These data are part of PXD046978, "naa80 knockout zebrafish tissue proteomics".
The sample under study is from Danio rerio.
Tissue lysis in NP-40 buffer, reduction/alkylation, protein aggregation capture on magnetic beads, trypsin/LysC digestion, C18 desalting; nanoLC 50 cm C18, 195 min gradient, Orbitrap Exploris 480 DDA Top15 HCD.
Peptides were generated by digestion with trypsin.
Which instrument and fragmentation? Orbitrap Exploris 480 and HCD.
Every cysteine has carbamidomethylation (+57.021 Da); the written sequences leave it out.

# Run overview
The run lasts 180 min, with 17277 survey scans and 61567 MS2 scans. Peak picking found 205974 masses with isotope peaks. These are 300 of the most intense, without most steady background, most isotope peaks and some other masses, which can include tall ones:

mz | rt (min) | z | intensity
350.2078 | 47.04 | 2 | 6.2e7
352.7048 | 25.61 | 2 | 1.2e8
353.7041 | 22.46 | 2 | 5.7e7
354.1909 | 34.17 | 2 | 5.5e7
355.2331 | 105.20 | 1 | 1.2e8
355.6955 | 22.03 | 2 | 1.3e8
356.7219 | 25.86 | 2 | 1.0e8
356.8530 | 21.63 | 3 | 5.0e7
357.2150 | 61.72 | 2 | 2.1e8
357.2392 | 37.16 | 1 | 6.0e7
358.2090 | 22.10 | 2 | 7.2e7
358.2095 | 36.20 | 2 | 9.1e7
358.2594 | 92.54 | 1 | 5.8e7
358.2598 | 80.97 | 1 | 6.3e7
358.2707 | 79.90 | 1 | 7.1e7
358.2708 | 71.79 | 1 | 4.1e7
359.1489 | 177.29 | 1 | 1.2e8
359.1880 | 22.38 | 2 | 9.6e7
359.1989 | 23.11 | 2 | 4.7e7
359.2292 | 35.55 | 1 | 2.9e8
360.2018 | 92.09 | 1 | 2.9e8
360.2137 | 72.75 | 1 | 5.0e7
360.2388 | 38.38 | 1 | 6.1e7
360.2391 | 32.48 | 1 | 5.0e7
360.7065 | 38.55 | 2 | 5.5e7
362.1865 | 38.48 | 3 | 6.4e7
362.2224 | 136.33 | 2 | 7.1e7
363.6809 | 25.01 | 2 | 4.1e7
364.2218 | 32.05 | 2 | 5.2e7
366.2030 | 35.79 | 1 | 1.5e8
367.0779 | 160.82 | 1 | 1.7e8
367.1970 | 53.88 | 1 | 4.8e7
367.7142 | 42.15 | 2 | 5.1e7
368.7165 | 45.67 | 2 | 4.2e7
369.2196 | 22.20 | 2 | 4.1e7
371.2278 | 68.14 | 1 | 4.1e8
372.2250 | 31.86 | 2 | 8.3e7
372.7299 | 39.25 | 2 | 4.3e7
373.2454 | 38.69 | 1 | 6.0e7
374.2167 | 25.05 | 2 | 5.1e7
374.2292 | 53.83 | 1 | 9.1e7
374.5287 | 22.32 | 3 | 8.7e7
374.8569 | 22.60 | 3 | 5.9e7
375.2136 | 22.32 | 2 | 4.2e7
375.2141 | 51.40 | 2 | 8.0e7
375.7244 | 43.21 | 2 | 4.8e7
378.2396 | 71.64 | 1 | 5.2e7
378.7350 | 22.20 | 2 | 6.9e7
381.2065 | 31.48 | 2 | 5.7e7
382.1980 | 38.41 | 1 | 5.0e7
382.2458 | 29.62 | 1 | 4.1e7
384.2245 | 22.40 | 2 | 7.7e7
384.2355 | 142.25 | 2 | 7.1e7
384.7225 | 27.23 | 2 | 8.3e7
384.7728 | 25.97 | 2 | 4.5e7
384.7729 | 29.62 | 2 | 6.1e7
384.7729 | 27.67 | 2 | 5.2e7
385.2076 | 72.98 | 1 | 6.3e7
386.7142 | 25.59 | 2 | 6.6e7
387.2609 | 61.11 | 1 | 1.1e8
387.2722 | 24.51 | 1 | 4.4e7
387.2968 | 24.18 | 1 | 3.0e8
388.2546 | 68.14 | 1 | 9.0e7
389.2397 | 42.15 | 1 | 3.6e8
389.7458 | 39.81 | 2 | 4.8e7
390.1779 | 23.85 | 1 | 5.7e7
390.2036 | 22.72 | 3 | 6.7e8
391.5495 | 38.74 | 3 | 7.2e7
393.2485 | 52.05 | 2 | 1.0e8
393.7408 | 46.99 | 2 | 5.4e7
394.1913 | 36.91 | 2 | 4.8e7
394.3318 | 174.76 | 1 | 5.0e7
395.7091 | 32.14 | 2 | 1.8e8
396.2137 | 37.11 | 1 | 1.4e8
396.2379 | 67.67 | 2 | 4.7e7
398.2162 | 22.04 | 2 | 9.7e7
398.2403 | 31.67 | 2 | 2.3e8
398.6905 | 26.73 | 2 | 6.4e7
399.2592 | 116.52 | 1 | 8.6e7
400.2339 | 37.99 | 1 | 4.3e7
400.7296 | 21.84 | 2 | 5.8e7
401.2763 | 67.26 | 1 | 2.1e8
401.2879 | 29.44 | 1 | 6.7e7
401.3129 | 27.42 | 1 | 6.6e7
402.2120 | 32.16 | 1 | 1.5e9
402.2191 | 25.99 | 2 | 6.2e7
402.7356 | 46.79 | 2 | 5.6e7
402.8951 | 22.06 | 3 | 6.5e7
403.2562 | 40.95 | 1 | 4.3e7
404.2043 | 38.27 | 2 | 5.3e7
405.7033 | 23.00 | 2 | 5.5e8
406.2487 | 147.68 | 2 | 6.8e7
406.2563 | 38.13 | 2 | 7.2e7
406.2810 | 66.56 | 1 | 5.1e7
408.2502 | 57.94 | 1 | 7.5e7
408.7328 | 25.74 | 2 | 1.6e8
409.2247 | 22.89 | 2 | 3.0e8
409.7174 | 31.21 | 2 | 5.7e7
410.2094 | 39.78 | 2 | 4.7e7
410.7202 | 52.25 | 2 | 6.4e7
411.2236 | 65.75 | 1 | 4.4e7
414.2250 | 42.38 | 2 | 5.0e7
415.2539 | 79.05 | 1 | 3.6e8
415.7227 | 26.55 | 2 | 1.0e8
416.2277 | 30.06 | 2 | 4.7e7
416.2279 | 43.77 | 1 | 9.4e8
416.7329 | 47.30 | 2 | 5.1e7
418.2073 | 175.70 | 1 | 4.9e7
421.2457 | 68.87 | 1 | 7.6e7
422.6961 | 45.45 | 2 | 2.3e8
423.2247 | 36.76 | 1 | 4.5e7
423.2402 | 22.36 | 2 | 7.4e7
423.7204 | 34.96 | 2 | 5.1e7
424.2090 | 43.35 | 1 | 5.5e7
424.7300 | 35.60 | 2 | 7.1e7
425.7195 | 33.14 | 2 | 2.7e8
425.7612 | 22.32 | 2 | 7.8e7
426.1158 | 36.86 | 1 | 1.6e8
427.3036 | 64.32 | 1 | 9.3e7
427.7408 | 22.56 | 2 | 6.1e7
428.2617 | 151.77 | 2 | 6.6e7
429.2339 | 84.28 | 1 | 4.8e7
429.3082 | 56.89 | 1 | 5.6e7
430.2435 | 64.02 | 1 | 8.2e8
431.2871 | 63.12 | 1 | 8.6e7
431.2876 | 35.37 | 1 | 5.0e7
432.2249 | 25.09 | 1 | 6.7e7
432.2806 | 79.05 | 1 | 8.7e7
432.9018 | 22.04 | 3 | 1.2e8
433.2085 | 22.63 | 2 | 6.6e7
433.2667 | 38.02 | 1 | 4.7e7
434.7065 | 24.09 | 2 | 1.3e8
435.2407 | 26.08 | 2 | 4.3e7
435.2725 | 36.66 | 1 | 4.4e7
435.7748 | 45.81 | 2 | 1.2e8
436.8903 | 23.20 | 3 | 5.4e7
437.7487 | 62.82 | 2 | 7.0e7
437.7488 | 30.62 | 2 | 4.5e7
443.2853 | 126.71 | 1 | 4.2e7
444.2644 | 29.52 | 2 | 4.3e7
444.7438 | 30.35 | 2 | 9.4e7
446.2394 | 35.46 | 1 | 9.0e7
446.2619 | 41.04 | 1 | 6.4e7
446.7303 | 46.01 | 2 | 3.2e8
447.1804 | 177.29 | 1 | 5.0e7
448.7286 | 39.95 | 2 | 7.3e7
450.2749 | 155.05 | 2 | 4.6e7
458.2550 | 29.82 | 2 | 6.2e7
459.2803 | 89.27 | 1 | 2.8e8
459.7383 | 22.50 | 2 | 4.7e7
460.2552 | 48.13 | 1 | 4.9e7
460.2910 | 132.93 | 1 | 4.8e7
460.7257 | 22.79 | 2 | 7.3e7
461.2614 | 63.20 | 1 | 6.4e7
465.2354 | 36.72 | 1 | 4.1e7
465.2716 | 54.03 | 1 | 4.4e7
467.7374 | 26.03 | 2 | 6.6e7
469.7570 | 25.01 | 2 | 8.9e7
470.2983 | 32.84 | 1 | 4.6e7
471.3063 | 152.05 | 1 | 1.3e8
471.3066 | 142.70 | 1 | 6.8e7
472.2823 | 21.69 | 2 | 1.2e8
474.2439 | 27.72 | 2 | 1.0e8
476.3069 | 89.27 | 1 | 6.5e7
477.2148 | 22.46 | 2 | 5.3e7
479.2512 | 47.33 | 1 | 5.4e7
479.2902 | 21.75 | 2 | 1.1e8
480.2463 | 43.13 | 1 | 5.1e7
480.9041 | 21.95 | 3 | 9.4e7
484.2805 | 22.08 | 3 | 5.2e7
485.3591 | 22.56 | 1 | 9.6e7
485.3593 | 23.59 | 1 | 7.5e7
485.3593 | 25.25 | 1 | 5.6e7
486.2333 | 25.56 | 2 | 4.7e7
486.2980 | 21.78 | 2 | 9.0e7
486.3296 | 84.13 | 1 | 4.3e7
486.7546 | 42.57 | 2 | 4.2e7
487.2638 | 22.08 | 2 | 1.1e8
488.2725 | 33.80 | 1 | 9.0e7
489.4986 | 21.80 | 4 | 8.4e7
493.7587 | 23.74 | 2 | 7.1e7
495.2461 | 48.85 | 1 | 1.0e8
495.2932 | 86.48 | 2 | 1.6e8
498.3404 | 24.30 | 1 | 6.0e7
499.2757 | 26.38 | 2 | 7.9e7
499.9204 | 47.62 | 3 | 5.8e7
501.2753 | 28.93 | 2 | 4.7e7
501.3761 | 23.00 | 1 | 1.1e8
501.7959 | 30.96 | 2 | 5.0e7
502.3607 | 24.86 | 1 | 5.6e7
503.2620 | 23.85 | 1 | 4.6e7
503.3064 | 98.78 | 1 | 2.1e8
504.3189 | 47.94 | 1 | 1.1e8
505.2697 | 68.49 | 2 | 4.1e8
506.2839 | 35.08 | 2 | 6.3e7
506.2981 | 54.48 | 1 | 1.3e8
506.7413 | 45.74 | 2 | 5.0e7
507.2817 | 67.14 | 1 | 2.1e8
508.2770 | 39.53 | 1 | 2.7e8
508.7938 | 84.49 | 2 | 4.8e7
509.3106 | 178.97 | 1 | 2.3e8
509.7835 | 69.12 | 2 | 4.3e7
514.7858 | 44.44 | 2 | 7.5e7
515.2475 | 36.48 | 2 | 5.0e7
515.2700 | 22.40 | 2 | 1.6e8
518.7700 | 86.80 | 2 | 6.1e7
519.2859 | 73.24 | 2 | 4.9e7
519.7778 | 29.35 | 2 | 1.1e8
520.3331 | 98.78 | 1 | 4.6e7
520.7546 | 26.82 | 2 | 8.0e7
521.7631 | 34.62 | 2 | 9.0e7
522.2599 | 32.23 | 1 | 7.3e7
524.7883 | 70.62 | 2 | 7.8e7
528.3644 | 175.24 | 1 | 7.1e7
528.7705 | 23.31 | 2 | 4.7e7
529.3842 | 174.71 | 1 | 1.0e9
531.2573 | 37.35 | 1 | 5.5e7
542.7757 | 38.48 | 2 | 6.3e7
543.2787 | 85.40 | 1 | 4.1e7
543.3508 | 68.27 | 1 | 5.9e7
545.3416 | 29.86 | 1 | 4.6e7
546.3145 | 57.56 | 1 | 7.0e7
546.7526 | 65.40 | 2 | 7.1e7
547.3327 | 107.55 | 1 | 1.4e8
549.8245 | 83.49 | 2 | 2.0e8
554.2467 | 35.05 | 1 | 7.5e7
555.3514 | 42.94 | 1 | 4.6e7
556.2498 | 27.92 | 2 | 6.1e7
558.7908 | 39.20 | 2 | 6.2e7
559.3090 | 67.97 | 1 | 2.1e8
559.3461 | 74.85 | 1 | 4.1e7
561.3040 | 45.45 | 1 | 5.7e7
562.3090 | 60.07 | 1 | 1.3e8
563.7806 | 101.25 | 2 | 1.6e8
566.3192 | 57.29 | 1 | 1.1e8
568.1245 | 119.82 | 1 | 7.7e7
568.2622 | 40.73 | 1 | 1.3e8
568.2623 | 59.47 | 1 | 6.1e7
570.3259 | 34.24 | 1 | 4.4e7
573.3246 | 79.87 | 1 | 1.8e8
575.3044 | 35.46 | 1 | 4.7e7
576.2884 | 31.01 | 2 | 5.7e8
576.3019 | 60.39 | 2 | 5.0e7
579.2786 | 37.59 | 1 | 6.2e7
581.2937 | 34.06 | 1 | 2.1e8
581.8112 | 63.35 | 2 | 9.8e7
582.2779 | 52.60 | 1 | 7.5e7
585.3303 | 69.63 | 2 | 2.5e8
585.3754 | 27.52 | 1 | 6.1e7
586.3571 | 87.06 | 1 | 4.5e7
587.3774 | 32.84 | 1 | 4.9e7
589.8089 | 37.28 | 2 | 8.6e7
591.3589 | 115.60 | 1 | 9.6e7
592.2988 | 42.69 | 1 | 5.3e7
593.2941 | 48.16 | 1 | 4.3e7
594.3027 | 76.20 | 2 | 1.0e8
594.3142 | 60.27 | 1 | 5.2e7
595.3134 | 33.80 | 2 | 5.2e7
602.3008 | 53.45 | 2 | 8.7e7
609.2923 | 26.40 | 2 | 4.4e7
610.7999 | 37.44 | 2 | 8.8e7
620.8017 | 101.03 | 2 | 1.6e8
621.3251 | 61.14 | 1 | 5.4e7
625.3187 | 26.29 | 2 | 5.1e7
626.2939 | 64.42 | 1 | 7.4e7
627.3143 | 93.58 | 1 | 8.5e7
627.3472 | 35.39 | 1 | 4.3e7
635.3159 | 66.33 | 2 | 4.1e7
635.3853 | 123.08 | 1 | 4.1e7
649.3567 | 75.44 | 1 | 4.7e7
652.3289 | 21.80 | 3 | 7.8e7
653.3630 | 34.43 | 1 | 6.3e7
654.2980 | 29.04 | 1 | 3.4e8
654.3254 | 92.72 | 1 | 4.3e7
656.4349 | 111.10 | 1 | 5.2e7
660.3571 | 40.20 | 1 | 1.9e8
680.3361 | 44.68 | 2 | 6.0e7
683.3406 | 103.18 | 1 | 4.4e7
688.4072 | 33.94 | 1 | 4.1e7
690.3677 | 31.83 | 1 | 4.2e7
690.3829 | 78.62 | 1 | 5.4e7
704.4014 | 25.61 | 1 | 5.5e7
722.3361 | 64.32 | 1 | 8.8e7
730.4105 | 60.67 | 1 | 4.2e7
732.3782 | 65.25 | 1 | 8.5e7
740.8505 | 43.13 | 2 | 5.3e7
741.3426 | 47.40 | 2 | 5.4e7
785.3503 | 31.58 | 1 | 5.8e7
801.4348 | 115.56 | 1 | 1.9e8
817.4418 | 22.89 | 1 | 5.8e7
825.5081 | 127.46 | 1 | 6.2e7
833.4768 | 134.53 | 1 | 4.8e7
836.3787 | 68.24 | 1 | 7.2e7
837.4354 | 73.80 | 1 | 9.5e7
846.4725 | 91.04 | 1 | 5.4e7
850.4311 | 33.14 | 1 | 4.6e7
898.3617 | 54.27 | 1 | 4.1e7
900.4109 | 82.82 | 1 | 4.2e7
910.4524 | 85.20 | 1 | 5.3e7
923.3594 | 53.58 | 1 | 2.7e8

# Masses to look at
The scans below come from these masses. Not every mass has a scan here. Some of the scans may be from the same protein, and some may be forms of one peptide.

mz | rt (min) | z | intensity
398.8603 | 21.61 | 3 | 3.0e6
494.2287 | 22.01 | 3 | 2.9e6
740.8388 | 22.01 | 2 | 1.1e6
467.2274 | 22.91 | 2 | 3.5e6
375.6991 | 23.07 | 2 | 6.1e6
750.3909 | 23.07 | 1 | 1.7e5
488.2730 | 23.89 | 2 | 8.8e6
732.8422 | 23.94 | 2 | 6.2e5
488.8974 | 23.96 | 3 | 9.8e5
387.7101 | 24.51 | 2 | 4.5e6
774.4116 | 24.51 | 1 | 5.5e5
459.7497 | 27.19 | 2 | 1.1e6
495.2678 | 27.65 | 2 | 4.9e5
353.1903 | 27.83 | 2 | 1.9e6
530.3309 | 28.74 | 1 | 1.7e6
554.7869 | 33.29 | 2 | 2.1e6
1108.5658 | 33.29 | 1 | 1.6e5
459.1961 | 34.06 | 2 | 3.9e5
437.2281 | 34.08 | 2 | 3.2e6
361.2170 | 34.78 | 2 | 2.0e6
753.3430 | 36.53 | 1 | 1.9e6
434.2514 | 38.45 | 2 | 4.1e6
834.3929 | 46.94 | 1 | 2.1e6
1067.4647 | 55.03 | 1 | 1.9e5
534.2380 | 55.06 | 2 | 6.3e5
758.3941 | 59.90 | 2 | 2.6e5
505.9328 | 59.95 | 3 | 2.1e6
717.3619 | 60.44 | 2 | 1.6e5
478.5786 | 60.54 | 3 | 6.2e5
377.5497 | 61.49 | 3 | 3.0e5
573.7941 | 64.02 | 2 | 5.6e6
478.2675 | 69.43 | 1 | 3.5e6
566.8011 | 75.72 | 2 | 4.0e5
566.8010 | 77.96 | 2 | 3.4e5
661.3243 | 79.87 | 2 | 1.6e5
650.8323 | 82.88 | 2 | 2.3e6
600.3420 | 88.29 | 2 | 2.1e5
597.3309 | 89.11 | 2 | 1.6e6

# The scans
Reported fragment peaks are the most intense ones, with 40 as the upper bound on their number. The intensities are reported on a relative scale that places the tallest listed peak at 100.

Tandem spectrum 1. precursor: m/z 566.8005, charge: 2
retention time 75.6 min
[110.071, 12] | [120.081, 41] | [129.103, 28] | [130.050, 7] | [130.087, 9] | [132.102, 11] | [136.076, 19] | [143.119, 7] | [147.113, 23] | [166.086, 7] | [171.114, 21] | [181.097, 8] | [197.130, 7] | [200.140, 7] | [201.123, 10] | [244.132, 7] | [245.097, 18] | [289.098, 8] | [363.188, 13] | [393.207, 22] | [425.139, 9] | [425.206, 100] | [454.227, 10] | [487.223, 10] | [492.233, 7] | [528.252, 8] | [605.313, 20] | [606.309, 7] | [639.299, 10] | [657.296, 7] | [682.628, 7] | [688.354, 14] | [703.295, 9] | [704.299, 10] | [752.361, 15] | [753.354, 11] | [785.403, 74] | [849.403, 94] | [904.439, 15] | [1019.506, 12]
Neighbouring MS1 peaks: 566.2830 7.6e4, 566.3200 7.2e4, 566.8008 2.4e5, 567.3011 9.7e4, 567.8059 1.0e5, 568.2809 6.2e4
Peptide call: LGIPM[Oxidation]LETDK
Confidence: 99%
Alternatives: n/a
From: 1-phosphatidylinositol phosphodiesterase (LOC100000275, A0A8M9NZW1)
Fragment matches: 147.113 [y1 +K], 363.188 [y3 +TD], 492.233 [y4 +E], 605.313 [y5 +L], 752.361 [y6 +M[Oxidation]], 849.403 [y7 +P], 425.206 [y7++], 1019.506 [y9 +GI], 171.114 [b2 +LG], 129.103 [y1-H2O], 130.087 [y1-NH3], 244.132 [y2-H2O], 688.354 [y6-CH4SO], 785.403 [y7-CH4SO], 393.207 [y7-CH4SO++], 143.119 [a2], 245.097 [int(PM[Oxidation])], 487.223 [int(PM[Oxidation]LE)], 703.295 [int(PM[Oxidation]LETD)]

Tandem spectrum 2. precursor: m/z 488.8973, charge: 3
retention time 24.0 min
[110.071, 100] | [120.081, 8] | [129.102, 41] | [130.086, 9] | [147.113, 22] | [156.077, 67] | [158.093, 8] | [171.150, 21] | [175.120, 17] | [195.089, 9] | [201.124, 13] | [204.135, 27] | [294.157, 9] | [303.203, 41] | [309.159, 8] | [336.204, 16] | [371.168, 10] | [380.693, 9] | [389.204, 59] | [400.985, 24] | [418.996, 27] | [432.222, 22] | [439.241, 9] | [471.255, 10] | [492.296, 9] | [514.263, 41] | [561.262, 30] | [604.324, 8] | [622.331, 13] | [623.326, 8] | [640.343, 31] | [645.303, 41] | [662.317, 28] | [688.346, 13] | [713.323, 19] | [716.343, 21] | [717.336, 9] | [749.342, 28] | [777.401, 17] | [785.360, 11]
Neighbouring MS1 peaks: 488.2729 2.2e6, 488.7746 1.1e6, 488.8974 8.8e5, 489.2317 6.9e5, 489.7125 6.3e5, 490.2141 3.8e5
Peptide call: IRDEMASTEQER
Confidence: 99%
Alternatives: n/a
From: Sarcoplasmic/endoplasmic reticulum calcium ATPase 2b isoform X1 (atp2a2b, A0ACD6B7I4)
Fragment matches: 175.120 [y1 +R], 432.222 [y3 +QE], 561.262 [y4 +E], 662.317 [y5 +T], 749.342 [y6 +S], 514.263 [b4], 645.303 [b5 +M], 716.343 [b6 +A], 158.093 [y1-NH3], 785.360 [b7-H2O], 688.346 [a6]

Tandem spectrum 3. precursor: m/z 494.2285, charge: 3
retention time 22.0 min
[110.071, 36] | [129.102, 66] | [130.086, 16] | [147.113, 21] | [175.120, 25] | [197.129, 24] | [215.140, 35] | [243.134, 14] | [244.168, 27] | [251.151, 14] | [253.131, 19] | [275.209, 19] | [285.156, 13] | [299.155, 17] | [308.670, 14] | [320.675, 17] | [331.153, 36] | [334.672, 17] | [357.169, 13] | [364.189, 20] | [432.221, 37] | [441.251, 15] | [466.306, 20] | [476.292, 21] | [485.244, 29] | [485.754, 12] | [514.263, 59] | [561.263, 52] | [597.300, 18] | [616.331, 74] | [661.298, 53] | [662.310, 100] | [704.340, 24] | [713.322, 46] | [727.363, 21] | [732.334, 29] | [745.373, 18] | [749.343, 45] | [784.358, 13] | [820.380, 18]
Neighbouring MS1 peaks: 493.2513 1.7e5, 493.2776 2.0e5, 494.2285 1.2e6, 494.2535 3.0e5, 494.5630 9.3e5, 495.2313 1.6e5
Relative to scan 2, this peptide measures about 15.99 Da heavier. Shared peaks include scan 2's b4, y1, y3, y4, y5 and y6. Moved by the same mass: that scan's b5 to 661.298, b6 to 732.334.
Peptide call: IRDEM[Oxidation]ASTEQER
Confidence: 99%
Alternatives: n/a
From: Sarcoplasmic/endoplasmic reticulum calcium ATPase 2b isoform X1 (atp2a2b, A0ACD6B7I4)
Fragment matches: 175.120 [y1 +R], 432.221 [y3 +QE], 561.263 [y4 +E], 662.310 [y5 +T], 749.343 [y6 +S], 820.380 [y7 +A], 514.263 [b4], 661.298 [b5 +M[Oxidation]], 331.153 [b5++], 732.334 [b6 +A], 597.300 [b5-CH4SO], 704.340 [a6]

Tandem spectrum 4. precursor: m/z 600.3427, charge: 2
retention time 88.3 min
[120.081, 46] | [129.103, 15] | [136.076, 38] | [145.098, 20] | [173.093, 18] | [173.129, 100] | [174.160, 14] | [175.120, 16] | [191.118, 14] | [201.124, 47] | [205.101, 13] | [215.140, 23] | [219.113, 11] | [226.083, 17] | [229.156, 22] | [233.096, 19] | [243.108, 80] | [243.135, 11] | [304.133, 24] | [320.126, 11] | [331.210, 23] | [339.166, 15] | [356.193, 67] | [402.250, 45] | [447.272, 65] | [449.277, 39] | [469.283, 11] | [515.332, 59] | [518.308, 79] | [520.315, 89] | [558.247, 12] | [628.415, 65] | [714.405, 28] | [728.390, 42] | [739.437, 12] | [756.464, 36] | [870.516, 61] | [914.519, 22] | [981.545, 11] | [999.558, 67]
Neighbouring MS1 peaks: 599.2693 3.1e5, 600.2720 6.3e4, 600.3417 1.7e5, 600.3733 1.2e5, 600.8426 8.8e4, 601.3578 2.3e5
Peptide call: SLENQLLAGVR
Confidence: 99%
Alternatives: n/a
From: 1-phosphatidylinositol phosphodiesterase (LOC100000275, A0A8M9NZW1)
Fragment matches: 175.120 [y1 +R], 331.210 [y3 +GV], 402.250 [y4 +A], 515.332 [y5 +L], 628.415 [y6 +L], 756.464 [y7 +Q], 870.516 [y8 +N], 999.558 [y9 +E], 201.124 [b2 +SL], 981.545 [y9-H2O], 173.129 [a2], 356.193 [int(NQL)]

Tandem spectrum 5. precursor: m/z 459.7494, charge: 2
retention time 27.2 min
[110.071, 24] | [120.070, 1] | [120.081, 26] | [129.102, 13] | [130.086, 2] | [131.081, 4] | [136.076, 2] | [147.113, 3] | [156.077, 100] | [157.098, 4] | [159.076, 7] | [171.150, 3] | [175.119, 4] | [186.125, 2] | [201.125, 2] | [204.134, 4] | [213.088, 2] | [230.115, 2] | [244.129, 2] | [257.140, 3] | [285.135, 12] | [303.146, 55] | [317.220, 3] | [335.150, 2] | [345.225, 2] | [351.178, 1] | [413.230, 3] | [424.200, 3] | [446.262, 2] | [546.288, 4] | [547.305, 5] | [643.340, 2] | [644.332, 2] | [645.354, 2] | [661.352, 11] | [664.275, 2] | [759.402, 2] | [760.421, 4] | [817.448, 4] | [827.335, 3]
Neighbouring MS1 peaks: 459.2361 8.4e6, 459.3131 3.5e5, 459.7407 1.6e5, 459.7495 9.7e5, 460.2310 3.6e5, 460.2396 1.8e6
Peptide call: TGVNTEIGK
Confidence: 99%
Alternatives: n/a
From: Sarcoplasmic/endoplasmic reticulum calcium ATPase 2b isoform X1 (atp2a2b, A0ACD6B7I4)
Fragment matches: 147.113 [y1 +K], 204.134 [y2 +G], 317.220 [y3 +I], 446.262 [y4 +E], 547.305 [y5 +T], 661.352 [y6 +N], 760.421 [y7 +V], 817.448 [y8 +G], 159.076 [b2 +TG], 129.102 [y1-H2O], 130.086 [y1-NH3], 186.125 [y2-H2O], 643.340 [y6-H2O], 644.332 [y6-NH3], 131.081 [a2]

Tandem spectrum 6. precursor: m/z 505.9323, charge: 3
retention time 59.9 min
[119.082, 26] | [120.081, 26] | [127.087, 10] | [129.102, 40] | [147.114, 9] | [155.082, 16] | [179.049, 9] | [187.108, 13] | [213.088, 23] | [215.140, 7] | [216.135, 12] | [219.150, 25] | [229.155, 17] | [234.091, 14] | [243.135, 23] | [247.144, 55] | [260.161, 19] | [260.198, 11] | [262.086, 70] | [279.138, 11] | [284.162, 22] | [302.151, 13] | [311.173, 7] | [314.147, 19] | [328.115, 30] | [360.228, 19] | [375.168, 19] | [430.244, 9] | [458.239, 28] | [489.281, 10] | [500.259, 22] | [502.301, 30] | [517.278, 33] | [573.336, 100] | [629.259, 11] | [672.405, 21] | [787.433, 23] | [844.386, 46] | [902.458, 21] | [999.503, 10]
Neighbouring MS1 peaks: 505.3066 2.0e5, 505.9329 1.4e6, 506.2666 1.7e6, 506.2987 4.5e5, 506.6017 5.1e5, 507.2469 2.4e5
Peptide call: SKGPFPDDVANQLK
Confidence: 99%
Alternatives: n/a
From: 1-phosphatidylinositol phosphodiesterase (LOC100000275, A0A8M9NZW1)
Fragment matches: 147.114 [y1 +K], 260.198 [y2 +L], 502.301 [y4 +NQ], 573.336 [y5 +A], 672.405 [y6 +V], 787.433 [y7 +D], 902.458 [y8 +D], 999.503 [y9 +P], 500.259 [y9++], 216.135 [b2 +SK], 517.278 [b5 +GPF], 844.386 [b8 +PDD], 129.102 [y1-H2O], 489.281 [a5], 127.087 [int(GP-CO)], 155.082 [int(GP)], 213.088 [int(PD)], 302.151 [int(GPF)], 314.147 [int(ANQ)], 328.115 [int(PDD)], 430.244 [int(KGPF)], 120.081 [Imm-F]

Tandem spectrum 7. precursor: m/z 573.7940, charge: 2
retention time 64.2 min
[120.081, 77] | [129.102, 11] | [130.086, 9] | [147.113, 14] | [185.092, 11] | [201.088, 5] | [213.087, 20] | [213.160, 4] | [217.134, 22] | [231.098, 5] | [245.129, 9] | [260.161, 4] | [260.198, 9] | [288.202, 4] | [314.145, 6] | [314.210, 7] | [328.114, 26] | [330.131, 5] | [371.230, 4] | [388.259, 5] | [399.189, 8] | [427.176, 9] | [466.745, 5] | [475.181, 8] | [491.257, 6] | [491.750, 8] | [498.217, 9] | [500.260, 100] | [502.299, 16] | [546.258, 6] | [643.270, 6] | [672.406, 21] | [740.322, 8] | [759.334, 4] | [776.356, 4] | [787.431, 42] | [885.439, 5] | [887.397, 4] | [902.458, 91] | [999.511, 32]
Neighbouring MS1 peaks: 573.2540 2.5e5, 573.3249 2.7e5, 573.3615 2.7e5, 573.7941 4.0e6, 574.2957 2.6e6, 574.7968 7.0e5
Against scan 6, this peptide measures about 369.20 Da lighter. Shared peaks include scan 6's y1, y2, y4, y6, y7, y8, y9 and y9++. Shifted by that mass: that scan's b8 to 475.181 (b4 here).
Peptide call: FPDDVANQLK
Confidence: 99%
Alternatives: n/a
From: 1-phosphatidylinositol phosphodiesterase (LOC100000275, A0A8M9NZW1)
Fragment matches: 147.113 [y1 +K], 260.198 [y2 +L], 388.259 [y3 +Q], 502.299 [y4 +N], 672.406 [y6 +VA], 787.431 [y7 +D], 902.458 [y8 +D], 999.511 [y9 +P], 500.260 [y9++], 245.129 [b2 +FP], 475.181 [b4 +DD], 759.334 [b7 +VAN], 887.397 [b8 +Q], 129.102 [y1-H2O], 130.086 [y1-NH3], 371.230 [y3-NH3], 885.439 [y8-NH3], 491.257 [y9-H2O++], 491.750 [y9-NH3++], 217.134 [a2], 185.092 [int(PD-CO)], 213.087 [int(PD)], 314.145 [int(ANQ)], 328.114 [int(PDD)], 330.131 [int(DDV)], 498.217 [int(PDDVA)], 120.081 [Imm-F]

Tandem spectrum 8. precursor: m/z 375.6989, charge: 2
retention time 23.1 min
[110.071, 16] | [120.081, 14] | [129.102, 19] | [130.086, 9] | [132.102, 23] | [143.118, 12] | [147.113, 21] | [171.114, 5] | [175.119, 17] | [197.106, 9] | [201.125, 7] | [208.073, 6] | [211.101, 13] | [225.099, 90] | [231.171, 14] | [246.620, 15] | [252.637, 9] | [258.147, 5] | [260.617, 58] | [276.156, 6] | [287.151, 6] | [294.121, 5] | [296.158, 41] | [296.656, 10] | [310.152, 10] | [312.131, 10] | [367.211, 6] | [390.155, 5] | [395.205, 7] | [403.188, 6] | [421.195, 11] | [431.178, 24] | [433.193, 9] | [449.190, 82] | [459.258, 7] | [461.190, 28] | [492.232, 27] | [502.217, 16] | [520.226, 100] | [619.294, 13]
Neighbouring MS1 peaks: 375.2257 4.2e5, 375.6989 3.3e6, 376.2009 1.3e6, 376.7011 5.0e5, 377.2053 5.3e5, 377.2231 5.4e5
Peptide call: SHSHAVL
Confidence: 95%
Alternatives: n/a
From: Proteasome subunit alpha type (psma1, Q6DGX8)
Fragment matches: 132.102 [y1 +L], 231.171 [y2 +V], 225.099 [b2 +SH], 312.131 [b3 +S], 449.190 [b4 +H], 520.226 [b5 +A], 260.617 [b5++], 619.294 [b6 +V], 310.152 [b6++], 294.121 [b3-H2O], 431.178 [b4-H2O], 502.217 [b5-H2O], 197.106 [a2], 421.195 [a4], 492.232 [a5], 143.118 [int(AV-CO)], 171.114 [int(AV)], 395.205 [int(SHAV)], 433.193 [int(HSHA)], 110.071 [Imm-H]

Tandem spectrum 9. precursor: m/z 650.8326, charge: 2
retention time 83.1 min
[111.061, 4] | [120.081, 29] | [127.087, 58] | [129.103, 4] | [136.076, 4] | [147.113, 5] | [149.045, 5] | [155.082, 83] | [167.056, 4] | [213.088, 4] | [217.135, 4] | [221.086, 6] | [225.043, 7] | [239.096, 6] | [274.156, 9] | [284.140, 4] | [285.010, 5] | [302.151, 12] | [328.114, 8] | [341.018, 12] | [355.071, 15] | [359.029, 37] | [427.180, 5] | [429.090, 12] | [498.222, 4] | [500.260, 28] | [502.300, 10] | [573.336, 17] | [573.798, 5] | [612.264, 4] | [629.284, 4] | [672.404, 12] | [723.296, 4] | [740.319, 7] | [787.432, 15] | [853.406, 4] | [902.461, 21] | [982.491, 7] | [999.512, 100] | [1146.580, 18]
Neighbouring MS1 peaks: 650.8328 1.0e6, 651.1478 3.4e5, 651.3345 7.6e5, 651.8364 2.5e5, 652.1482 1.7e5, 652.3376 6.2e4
Compared with scan 7, this peptide measures about 154.08 Da heavier. Recurring here: that scan's y1, y4, y6, y7, y8, y9 and y9++.
Peptide call: GPFPDDVANQLK
Confidence: 99%
Alternatives: n/a
From: 1-phosphatidylinositol phosphodiesterase (LOC100000275, A0A8M9NZW1)
Fragment matches: 147.113 [y1 +K], 502.300 [y4 +NQL], 573.336 [y5 +A], 672.404 [y6 +V], 787.432 [y7 +D], 902.461 [y8 +D], 999.512 [y9 +P], 500.260 [y9++], 1146.580 [y10 +F], 573.798 [y10++], 155.082 [b2 +GP], 302.151 [b3 +F], 129.103 [y1-H2O], 982.491 [y9-NH3], 284.140 [b3-H2O], 127.087 [a2], 274.156 [a3], 213.088 [int(PD)], 328.114 [int(PDD)], 427.180 [int(PDDV)], 498.222 [int(PDDVA)], 612.264 [int(PDDVAN)], 120.081 [Imm-F]

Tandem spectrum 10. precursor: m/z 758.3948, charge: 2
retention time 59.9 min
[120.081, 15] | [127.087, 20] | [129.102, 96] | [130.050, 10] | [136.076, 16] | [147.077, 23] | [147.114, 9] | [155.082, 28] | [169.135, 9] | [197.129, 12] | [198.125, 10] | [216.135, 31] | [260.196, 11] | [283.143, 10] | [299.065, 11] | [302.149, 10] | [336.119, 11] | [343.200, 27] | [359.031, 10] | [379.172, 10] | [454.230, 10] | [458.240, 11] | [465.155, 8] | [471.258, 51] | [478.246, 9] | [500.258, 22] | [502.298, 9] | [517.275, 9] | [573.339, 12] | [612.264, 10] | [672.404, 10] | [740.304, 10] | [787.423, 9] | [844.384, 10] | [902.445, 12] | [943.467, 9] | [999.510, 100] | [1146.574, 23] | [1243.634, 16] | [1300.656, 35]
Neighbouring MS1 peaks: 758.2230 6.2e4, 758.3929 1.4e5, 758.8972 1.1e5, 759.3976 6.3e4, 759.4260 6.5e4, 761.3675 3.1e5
The same neutral mass as scan 6, at another charge and at about the same time. Recurring here: scan 6's y1, y2, y4, y5, y6, y7, y9 and y9++.
Peptide call: SKGPFPDDVANQLK
Confidence: 99%
Alternatives: n/a
From: 1-phosphatidylinositol phosphodiesterase (LOC100000275, A0A8M9NZW1)
Fragment matches: 147.114 [y1 +K], 260.196 [y2 +L], 502.298 [y4 +NQ], 573.339 [y5 +A], 672.404 [y6 +V], 787.423 [y7 +D], 999.510 [y9 +PD], 500.258 [y9++], 1146.574 [y10 +F], 1243.634 [y11 +P], 1300.656 [y12 +G], 216.135 [b2 +SK], 517.275 [b5 +GPF], 844.384 [b8 +PDD], 129.102 [y1-H2O], 198.125 [b2-H2O], 127.087 [int(GP-CO)], 155.082 [int(GP)], 302.149 [int(GPF)], 612.264 [int(PDDVAN)], 120.081 [Imm-F]

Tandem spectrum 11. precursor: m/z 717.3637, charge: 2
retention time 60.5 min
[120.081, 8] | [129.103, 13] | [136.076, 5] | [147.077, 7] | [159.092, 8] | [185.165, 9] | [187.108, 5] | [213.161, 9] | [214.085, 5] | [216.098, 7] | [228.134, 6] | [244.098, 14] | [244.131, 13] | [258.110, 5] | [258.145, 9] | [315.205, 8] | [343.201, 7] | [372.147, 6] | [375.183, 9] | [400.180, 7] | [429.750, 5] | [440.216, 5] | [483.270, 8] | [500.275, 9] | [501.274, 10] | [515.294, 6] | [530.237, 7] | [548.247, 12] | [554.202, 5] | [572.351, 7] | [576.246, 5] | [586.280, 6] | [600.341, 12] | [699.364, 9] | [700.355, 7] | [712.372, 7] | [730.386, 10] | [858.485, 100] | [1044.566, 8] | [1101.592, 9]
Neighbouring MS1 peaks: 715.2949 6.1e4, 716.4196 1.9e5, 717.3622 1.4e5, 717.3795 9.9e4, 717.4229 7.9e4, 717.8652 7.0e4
Peptide call: SSGTGWPVFRPDK
Confidence: 85%
Alternatives: n/a
From: 1-phosphatidylinositol phosphodiesterase (LOC100000275, A0A8M9NZW1)
Fragment matches: 515.294 [y4], 858.485 [y7 +PVF], 429.750 [y7++], 1044.566 [y8 +W], 1101.592 [y9 +G], 576.246 [b6], 129.103 [y1-H2O], 244.131 [y2-H2O], 214.085 [b3-H2O], 372.147 [b5-H2O], 147.077 [a2], 548.247 [a6], 216.098 [int(GTG)], 120.081 [Imm-F], 159.092 [Imm-W]

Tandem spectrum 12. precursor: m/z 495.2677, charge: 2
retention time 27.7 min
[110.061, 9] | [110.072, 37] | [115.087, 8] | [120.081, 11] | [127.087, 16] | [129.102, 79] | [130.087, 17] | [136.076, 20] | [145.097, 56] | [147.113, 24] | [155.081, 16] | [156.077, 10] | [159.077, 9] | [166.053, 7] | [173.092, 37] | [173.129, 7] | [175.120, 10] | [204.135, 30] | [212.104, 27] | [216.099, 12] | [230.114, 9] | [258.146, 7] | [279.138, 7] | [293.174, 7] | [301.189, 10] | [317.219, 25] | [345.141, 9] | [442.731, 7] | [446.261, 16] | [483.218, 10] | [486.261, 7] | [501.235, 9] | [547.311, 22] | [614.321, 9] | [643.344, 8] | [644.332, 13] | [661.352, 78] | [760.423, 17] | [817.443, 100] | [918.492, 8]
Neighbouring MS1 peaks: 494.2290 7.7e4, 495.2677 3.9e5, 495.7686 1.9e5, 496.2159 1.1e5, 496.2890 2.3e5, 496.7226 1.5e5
Compared with scan 5, the neutral mass is about 71.04 Da heavier. Recurring here: scan 5's y1, y2, y3, y4, y5, y6, y7 and y8. Shifted by that mass: that scan's b2 to 230.114 (b3 here).
Peptide call: ATGVNTEIGK
Confidence: 99%
Alternatives: n/a
From: Sarcoplasmic/endoplasmic reticulum calcium ATPase 2b isoform X1 (atp2a2b, A0ACD6B7I4)
Fragment matches: 147.113 [y1 +K], 204.135 [y2 +G], 317.219 [y3 +I], 446.261 [y4 +E], 547.311 [y5 +T], 661.352 [y6 +N], 760.423 [y7 +V], 817.443 [y8 +G], 918.492 [y9 +T], 173.092 [b2 +AT], 230.114 [b3 +G], 129.102 [y1-H2O], 130.087 [y1-NH3], 643.344 [y6-H2O], 644.332 [y6-NH3], 155.081 [b2-H2O], 212.104 [b3-H2O], 145.097 [a2], 486.261 [parent-H2O++], 159.077 [int(TG)], 216.099 [int(NT)], 258.146 [int(TGV)], 345.141 [int(NTE)]

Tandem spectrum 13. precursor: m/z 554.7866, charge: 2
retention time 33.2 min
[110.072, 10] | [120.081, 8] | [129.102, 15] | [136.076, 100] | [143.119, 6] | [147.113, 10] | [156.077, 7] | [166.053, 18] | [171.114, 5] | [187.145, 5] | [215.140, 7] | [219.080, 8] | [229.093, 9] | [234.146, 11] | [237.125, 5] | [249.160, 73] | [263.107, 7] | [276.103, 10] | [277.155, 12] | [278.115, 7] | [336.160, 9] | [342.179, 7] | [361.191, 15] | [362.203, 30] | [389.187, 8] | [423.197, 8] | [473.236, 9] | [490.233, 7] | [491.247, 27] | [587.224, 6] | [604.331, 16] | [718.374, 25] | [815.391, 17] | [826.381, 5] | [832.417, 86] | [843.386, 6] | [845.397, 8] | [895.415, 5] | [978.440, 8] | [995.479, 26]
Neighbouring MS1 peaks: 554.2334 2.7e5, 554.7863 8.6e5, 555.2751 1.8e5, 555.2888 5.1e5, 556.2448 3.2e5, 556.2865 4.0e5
Peptide call: LYNNLEGASK
Confidence: 99%
Alternatives: n/a
From: 1-phosphatidylinositol phosphodiesterase (LOC100000275, A0A8M9NZW1)
Fragment matches: 147.113 [y1 +K], 234.146 [y2 +S], 362.203 [y4 +GA], 491.247 [y5 +E], 604.331 [y6 +L], 718.374 [y7 +N], 832.417 [y8 +N], 995.479 [y9 +Y], 277.155 [b2 +LY], 129.102 [y1-H2O], 473.236 [y5-H2O], 815.391 [y8-NH3], 249.160 [a2], 229.093 [int(NN)], 278.115 [int(YN)], 342.179 [int(NNL)], 136.076 [Imm-Y]

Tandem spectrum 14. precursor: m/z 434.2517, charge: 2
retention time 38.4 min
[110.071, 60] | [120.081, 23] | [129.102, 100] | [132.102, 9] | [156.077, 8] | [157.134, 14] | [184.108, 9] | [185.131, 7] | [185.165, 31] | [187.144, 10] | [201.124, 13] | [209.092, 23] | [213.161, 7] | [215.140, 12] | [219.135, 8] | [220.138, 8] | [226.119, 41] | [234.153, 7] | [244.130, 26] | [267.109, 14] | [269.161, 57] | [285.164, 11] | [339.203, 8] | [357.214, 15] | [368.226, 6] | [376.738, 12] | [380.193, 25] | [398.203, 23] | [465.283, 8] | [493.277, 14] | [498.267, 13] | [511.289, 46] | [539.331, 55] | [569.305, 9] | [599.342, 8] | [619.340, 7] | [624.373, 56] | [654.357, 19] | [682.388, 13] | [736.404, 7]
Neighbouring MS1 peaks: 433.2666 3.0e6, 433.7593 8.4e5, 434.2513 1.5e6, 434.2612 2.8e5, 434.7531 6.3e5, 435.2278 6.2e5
Peptide call: DKIIEHL
Confidence: 99%
Alternatives: n/a
From: 1-phosphatidylinositol phosphodiesterase (LOC100000275, A0A8M9NZW1)
Fragment matches: 132.102 [y1 +L], 269.161 [y2 +H], 398.203 [y3 +E], 511.289 [y4 +I], 624.373 [y5 +I], 376.738 [y6++ +K], 244.130 [b2 +DK], 357.214 [b3 +I], 599.342 [b5 +IE], 736.404 [b6 +H], 380.193 [y3-H2O], 493.277 [y4-H2O], 368.226 [y6-NH3++], 226.119 [b2-H2O], 339.203 [b3-H2O], 267.109 [int(EH)], 110.071 [Imm-H]

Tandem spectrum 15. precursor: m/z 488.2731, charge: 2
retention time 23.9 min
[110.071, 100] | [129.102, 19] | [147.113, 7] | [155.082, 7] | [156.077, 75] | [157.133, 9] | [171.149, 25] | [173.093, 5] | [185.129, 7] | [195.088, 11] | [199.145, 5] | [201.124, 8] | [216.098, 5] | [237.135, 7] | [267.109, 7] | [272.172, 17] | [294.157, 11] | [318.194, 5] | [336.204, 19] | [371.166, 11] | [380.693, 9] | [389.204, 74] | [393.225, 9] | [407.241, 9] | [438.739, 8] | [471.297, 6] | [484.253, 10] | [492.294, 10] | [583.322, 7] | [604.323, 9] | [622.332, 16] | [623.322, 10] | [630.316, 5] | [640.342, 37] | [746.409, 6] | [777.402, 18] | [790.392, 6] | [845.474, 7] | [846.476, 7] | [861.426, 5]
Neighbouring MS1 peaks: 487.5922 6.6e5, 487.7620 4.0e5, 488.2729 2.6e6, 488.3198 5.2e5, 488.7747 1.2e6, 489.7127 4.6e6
Peptide call: VVHGVISQH
Confidence: 99%
Alternatives: n/a
From: 1-phosphatidylinositol phosphodiesterase (LOC100000275, A0A8M9NZW1)
Fragment matches: 156.077 [y1 +H], 371.166 [y3 +SQ], 484.253 [y4 +I], 583.322 [y5 +V], 640.342 [y6 +G], 777.402 [y7 +H], 389.204 [y7++], 438.739 [y8++ +V], 199.145 [b2 +VV], 336.204 [b3 +H], 393.225 [b4 +G], 492.294 [b5 +V], 267.109 [y2-NH3], 622.332 [y6-H2O], 623.322 [y6-NH3], 380.693 [y7-NH3++], 318.194 [b3-H2O], 171.149 [a2], 195.088 [int(HG)], 201.124 [int(IS)], 216.098 [int(SQ)], 237.135 [int(VH)], 294.157 [int(VHG)], 407.241 [int(HGVI)], 110.071 [Imm-H]

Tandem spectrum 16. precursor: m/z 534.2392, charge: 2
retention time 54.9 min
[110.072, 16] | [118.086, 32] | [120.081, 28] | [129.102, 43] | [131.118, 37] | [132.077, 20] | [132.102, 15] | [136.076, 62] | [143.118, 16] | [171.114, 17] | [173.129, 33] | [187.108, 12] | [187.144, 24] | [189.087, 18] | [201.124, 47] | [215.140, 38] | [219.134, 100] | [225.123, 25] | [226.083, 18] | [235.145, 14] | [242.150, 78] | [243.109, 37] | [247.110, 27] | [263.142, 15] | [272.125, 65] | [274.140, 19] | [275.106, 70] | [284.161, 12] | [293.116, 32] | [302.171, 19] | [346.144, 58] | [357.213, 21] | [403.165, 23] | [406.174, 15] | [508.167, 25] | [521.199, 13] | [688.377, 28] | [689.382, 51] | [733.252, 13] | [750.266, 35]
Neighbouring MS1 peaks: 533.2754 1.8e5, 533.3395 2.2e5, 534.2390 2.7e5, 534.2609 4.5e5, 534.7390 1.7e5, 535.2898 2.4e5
Peptide call: NQYDNDVTV
Confidence: 99%
Alternatives: n/a
From: Proteasome subunit alpha type (psma1, Q6DGX8)
Fragment matches: 118.086 [y1 +V], 219.134 [y2 +T], 243.109 [b2 +NQ], 406.174 [b3 +Y], 521.199 [b4 +D], 750.266 [b6 +ND], 201.124 [y2-H2O], 226.083 [b2-NH3], 508.167 [int(YDND)], 136.076 [Imm-Y]

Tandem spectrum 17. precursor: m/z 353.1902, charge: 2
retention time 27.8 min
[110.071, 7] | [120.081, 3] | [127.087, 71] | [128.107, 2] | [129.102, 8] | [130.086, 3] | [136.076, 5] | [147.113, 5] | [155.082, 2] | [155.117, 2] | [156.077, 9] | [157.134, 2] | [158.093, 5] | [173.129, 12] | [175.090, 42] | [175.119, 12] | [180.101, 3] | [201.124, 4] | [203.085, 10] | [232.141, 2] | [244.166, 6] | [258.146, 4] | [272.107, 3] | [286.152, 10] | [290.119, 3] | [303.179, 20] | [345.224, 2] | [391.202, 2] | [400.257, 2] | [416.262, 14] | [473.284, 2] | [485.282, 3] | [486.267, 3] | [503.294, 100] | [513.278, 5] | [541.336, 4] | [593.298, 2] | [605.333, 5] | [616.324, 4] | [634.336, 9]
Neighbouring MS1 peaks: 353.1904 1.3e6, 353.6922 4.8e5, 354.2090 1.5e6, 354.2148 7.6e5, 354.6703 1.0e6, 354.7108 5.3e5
Peptide call: AMSIGAR
Confidence: 80%
Alternatives: n/a
From: Proteasome subunit alpha type (psma1, Q6DGX8), if the peptide is right
Fragment matches: 175.119 [y1 +R], 303.179 [y3 +GA], 416.262 [y4 +I], 503.294 [y5 +S], 634.336 [y6 +M], 203.085 [b2 +AM], 290.119 [b3 +S], 158.093 [y1-NH3], 286.152 [y3-NH3], 485.282 [y5-H2O], 486.267 [y5-NH3], 616.324 [y6-H2O], 272.107 [b3-H2O], 175.090 [a2], 173.129 [int(SI-CO)], 201.124 [int(SI)], 258.146 [int(SIG)]

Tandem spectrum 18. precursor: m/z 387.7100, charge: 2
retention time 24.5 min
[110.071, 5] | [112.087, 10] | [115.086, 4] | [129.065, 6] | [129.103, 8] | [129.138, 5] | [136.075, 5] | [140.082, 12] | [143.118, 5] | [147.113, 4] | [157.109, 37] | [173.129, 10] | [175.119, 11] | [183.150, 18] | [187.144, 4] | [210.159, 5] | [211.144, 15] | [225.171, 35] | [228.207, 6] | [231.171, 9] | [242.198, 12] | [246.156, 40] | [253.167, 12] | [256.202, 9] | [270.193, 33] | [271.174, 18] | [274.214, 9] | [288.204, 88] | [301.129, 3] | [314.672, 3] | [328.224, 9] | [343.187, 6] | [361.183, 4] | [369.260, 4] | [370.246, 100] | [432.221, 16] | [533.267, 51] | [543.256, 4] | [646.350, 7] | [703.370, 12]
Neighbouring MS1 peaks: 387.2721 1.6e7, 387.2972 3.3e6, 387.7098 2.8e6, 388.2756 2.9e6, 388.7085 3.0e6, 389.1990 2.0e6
Peptide call: AGLTADAR
Confidence: 99%
Alternatives: n/a
From: Proteasome subunit alpha type (psma1, Q6DGX8)
Fragment matches: 175.119 [y1 +R], 246.156 [y2 +A], 361.183 [y3 +D], 432.221 [y4 +A], 533.267 [y5 +T], 646.350 [y6 +L], 703.370 [y7 +G], 129.065 [b2 +AG], 157.109 [y1-H2O], 314.672 [y6-H2O++], 343.187 [y7-H2O++], 112.087 [Imm-R-NH3]

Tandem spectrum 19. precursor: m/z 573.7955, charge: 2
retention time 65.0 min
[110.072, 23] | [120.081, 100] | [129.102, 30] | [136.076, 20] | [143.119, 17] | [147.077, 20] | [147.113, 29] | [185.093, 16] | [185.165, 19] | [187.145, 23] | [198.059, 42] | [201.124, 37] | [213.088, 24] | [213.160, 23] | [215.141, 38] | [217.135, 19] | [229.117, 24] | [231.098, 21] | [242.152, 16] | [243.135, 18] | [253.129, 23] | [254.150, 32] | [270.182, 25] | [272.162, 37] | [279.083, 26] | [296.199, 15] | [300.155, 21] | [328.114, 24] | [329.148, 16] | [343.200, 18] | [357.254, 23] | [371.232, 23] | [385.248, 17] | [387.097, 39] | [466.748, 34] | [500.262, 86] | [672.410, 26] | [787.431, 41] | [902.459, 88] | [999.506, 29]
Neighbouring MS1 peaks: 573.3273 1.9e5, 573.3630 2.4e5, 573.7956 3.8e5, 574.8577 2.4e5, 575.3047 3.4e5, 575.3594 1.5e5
The same precursor as scan 7. The peaks in common include that scan's y1, y6, y7, y8, y9 and y9++.
Peptide call: FPDDVANQLK
Confidence: 99%
Alternatives: n/a
From: 1-phosphatidylinositol phosphodiesterase (LOC100000275, A0A8M9NZW1)
Fragment matches: 147.113 [y1 +K], 672.410 [y6], 787.431 [y7 +D], 902.459 [y8 +D], 999.506 [y9 +P], 500.262 [y9++], 129.102 [y1-H2O], 371.232 [y3-NH3], 217.135 [a2], 328.114 [int(PDD)], 120.081 [Imm-F]

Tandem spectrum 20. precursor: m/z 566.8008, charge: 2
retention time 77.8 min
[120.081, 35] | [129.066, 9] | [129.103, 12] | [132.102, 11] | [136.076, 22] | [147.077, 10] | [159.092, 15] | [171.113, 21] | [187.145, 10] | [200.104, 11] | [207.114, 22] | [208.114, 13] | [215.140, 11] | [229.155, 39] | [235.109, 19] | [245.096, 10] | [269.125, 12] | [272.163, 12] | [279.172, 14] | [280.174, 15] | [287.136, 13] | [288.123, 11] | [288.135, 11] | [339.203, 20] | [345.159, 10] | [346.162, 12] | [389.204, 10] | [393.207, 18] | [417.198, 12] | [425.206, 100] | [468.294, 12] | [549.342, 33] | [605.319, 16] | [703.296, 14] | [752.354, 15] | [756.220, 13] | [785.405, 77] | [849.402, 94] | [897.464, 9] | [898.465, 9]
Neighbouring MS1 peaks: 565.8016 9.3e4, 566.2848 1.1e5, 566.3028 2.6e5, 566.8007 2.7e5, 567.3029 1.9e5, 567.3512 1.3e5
Same precursor as scan 1, but 2 min later. The peaks in common include scan 1's b2, y5, y6, y7 and y7++.
Peptide call: LGIPM[Oxidation]LETDK
Confidence: 90%
Alternatives: n/a
From: 1-phosphatidylinositol phosphodiesterase (LOC100000275, A0A8M9NZW1)
Fragment matches: 605.319 [y5], 752.354 [y6 +M[Oxidation]], 849.402 [y7 +P], 425.206 [y7++], 171.113 [b2 +LG], 129.103 [y1-H2O], 346.162 [y3-NH3], 785.405 [y7-CH4SO], 393.207 [y7-CH4SO++], 703.296 [int(PM[Oxidation]LETD)]

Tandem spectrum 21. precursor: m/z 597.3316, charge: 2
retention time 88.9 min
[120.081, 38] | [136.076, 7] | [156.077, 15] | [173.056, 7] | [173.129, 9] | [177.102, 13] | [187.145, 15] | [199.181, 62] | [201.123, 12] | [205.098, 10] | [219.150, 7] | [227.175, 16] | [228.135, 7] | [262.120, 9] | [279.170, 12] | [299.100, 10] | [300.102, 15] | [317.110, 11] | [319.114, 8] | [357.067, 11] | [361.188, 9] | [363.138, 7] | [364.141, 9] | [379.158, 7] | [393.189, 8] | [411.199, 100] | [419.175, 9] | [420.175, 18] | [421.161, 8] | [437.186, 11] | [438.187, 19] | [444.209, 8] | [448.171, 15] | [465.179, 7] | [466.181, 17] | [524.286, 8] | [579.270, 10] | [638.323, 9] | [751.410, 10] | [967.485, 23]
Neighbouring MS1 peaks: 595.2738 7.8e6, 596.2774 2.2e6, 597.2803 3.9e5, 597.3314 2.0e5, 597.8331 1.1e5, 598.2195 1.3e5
Peptide call: LISEINIPGTH
Confidence: 99%
Alternatives: n/a
From: 1-phosphatidylinositol phosphodiesterase (LOC100000275, A0A8M9NZW1)
Fragment matches: 156.077 [y1 +H], 411.199 [y4 +PGT], 524.286 [y5 +I], 638.323 [y6 +N], 751.410 [y7 +I], 967.485 [y9 +SE], 227.175 [b2 +LI], 393.189 [y4-H2O], 199.181 [a2], 173.129 [int(IS-CO)], 201.123 [int(IS)], 228.135 [int(IN)], 444.209 [int(SEIN)]

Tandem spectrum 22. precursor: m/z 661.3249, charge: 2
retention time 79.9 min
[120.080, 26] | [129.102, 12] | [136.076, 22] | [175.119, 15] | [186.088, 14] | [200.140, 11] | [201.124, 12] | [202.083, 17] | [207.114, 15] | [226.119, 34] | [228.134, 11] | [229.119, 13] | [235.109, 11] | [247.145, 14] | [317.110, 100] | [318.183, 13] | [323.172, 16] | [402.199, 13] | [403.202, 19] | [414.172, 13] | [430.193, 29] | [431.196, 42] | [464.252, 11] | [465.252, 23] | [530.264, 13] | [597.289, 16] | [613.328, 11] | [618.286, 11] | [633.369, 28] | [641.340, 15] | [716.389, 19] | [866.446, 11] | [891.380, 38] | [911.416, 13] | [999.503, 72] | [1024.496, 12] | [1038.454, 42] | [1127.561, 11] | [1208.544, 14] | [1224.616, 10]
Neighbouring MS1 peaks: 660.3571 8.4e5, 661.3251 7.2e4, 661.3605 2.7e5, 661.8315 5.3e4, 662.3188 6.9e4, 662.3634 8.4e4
Peptide call: IGIFGENDDVSR
Confidence: 80%
Alternatives: n/a
From: Sarcoplasmic/endoplasmic reticulum calcium ATPase 2b isoform X1 (atp2a2b, A0ACD6B7I4), if the peptide is right
Fragment matches: 175.119 [y1 +R], 891.380 [y8], 1038.454 [y9 +F], 1208.544 [y11 +GI], 120.080 [Imm-F]

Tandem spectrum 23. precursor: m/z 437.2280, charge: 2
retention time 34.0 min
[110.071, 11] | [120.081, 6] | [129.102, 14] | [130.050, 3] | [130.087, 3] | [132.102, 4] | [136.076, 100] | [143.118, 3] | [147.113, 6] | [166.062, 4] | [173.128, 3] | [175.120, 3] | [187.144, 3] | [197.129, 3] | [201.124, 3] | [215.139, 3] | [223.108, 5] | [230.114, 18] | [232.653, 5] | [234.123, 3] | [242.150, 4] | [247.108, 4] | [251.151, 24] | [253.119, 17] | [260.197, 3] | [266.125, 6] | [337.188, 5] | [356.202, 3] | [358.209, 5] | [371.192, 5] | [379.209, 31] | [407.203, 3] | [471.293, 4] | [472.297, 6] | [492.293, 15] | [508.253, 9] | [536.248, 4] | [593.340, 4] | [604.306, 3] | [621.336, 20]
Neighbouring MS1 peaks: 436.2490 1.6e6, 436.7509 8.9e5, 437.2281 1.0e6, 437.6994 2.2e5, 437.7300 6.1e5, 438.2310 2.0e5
Peptide call: IHQIEYA
Confidence: 80%
Alternatives: n/a
From: Proteasome subunit alpha type (psma1, Q6DGX8), if the peptide is right
Fragment matches: 253.119 [y2 +YA], 251.151 [b2 +IH], 379.209 [b3 +Q], 492.293 [b4 +I], 621.336 [b5 +E], 604.306 [b5-NH3], 593.340 [a5], 242.150 [int(QI)], 266.125 [int(HQ)], 371.192 [int(QIE)], 508.253 [int(HQIE)], 110.071 [Imm-H], 136.076 [Imm-Y]

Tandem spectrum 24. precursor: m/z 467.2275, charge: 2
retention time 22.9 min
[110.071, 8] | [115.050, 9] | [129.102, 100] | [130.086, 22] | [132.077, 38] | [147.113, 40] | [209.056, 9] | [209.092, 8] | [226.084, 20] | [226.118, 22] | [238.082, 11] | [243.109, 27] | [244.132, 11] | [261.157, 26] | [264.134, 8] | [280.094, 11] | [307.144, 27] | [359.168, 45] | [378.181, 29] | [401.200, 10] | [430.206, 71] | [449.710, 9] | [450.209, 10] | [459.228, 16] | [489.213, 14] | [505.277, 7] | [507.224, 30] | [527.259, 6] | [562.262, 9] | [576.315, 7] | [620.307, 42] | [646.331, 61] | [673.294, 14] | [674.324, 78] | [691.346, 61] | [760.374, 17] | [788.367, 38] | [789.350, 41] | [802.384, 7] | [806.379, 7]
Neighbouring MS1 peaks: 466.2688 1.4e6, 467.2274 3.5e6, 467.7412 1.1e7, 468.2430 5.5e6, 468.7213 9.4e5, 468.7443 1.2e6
Peptide call: NQALEACK
Confidence: 99%
Alternatives: n/a
From: 1-phosphatidylinositol phosphodiesterase (LOC100000275, A0A8M9NZW1)
Fragment matches: 147.113 [y1 +K], 307.144 [y2 +C], 378.181 [y3 +A], 507.224 [y4 +E], 620.307 [y5 +L], 691.346 [y6 +A], 243.109 [b2 +NQ], 129.102 [y1-H2O], 130.086 [y1-NH3], 489.213 [y4-H2O], 674.324 [y6-NH3], 802.384 [y7-NH3], 401.200 [y7-H2O++], 226.084 [b2-NH3]

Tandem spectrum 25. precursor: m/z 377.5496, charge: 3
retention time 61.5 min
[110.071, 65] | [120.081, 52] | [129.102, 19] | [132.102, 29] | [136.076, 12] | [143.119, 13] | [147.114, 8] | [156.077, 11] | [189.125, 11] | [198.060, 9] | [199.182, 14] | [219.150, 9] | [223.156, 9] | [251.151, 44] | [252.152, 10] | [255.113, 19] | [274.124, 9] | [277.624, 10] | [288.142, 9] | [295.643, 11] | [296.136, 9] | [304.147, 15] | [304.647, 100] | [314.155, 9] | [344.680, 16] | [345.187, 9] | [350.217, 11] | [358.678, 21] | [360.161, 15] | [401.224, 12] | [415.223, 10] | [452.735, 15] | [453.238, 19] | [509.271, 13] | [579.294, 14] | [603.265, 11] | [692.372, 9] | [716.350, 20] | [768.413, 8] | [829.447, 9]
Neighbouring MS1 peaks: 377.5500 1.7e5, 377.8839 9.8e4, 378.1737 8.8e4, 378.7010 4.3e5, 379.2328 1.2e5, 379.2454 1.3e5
Peptide call: ILHVDNHIGI
Confidence: 99%
Alternatives: n/a
From: Proteasome subunit alpha type (psma1, Q6DGX8)
Fragment matches: 132.102 [y1 +I], 189.125 [y2 +G], 452.735 [y8++], 509.271 [y9++ +L], 692.372 [b6], 829.447 [b7 +H], 415.223 [b7++], 199.182 [a2], 110.071 [Imm-H]

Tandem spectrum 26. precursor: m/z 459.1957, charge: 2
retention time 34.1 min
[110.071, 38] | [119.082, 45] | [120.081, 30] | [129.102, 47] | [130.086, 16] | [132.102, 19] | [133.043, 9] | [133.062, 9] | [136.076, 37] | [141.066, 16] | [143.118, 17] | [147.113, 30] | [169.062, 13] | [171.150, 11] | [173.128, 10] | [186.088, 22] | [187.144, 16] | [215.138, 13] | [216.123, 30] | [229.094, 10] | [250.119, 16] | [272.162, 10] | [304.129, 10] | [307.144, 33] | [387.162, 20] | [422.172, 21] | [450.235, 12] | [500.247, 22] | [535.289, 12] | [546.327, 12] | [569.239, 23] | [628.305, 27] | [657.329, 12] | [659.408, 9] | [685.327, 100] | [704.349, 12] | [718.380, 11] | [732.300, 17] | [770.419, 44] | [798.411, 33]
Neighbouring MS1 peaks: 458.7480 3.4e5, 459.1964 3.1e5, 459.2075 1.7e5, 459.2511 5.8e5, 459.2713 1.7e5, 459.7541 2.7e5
Peptide call: ANYFDCK
Confidence: 99%
Alternatives: n/a
From: Proteasome subunit alpha type (psma1, Q6DGX8)
Fragment matches: 147.113 [y1 +K], 307.144 [y2 +C], 422.172 [y3 +D], 569.239 [y4 +F], 732.300 [y5 +Y], 186.088 [b2 +AN], 129.102 [y1-H2O], 130.086 [y1-NH3], 169.062 [b2-NH3], 120.081 [Imm-F], 133.043 [Imm-C(cam)], 136.076 [Imm-Y]

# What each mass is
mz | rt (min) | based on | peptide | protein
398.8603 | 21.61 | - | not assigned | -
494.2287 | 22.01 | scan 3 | IRDEM[Oxidation]ASTEQER | atp2a2b
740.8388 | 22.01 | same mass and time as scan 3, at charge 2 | IRDEM[Oxidation]ASTEQER | atp2a2b
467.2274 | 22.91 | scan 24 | NQALEACK | 1-phosphatidylinositol phosphodiesterase (A0A8M9NZW1)
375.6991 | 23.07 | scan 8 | SHSHAVL | psma1
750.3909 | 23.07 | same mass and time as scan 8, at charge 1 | SHSHAVL | psma1
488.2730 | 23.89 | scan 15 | VVHGVISQH | 1-phosphatidylinositol phosphodiesterase (A0A8M9NZW1)
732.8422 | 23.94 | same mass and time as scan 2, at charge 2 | IRDEMASTEQER | atp2a2b
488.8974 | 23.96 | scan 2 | IRDEMASTEQER | atp2a2b
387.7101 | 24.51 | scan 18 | AGLTADAR | psma1
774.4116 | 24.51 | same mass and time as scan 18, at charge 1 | AGLTADAR | psma1
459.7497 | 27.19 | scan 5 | TGVNTEIGK | atp2a2b
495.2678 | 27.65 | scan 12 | ATGVNTEIGK | atp2a2b
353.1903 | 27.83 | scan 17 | AMSIGAR (uncertain) | psma1, if the peptide is right
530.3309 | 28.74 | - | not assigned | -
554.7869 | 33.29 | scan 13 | LYNNLEGASK | 1-phosphatidylinositol phosphodiesterase (A0A8M9NZW1)
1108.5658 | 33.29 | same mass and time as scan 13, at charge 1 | LYNNLEGASK | 1-phosphatidylinositol phosphodiesterase (A0A8M9NZW1)
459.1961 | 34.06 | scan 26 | ANYFDCK | psma1
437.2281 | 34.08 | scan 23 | IHQIEYA (uncertain) | psma1, if the peptide is right
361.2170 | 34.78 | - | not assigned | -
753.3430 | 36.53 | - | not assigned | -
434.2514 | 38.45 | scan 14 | DKIIEHL | 1-phosphatidylinositol phosphodiesterase (A0A8M9NZW1)
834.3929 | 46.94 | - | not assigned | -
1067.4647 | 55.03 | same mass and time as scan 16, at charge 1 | NQYDNDVTV | psma1
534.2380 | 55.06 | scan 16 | NQYDNDVTV | psma1
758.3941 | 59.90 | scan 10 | SKGPFPDDVANQLK | 1-phosphatidylinositol phosphodiesterase (A0A8M9NZW1)
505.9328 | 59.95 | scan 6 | SKGPFPDDVANQLK | 1-phosphatidylinositol phosphodiesterase (A0A8M9NZW1)
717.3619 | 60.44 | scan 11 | SSGTGWPVFRPDK | 1-phosphatidylinositol phosphodiesterase (A0A8M9NZW1)
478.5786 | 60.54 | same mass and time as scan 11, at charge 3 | SSGTGWPVFRPDK | 1-phosphatidylinositol phosphodiesterase (A0A8M9NZW1)
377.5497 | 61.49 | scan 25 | ILHVDNHIGI | psma1
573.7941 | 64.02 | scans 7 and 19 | FPDDVANQLK | 1-phosphatidylinositol phosphodiesterase (A0A8M9NZW1)
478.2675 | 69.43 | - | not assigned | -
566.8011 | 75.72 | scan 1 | LGIPM[Oxidation]LETDK | 1-phosphatidylinositol phosphodiesterase (A0A8M9NZW1)
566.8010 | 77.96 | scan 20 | LGIPM[Oxidation]LETDK | 1-phosphatidylinositol phosphodiesterase (A0A8M9NZW1)
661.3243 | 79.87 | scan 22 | IGIFGENDDVSR (uncertain) | atp2a2b, if the peptide is right
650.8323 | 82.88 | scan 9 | GPFPDDVANQLK | 1-phosphatidylinositol phosphodiesterase (A0A8M9NZW1)
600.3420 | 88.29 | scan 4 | SLENQLLAGVR | 1-phosphatidylinositol phosphodiesterase (A0A8M9NZW1)
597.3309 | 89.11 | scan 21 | LISEINIPGTH | 1-phosphatidylinositol phosphodiesterase (A0A8M9NZW1)

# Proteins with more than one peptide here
- Scans 1, 4, 6, 7, 9, 10, 11, 13, 14, 15, 19, 20, 21 and 24: 11 peptides of 1-phosphatidylinositol phosphodiesterase (LOC100000275, A0A8M9NZW1). These scans cover residues 49-59, 76-86, 99-107, 137-150, 181-190, 204-218, 227-239 and 252-261 of its 290 residues.
- Scans 2, 3, 5 and 12: 3 peptides of Sarcoplasmic/endoplasmic reticulum calcium ATPase 2b isoform X1 (atp2a2b, A0ACD6B7I4). These scans cover residues 225-246 of its 1041 residues. Scan 22 may belong here too.
- Scans 8, 16, 18, 25 and 26: 5 peptides of Proteasome subunit alpha type (psma1, Q6DGX8). These scans cover residues 4-12, 40-46, 63-72, 75-82 and 151-157 of its 262 residues. Scans 17 and 23 may belong here too.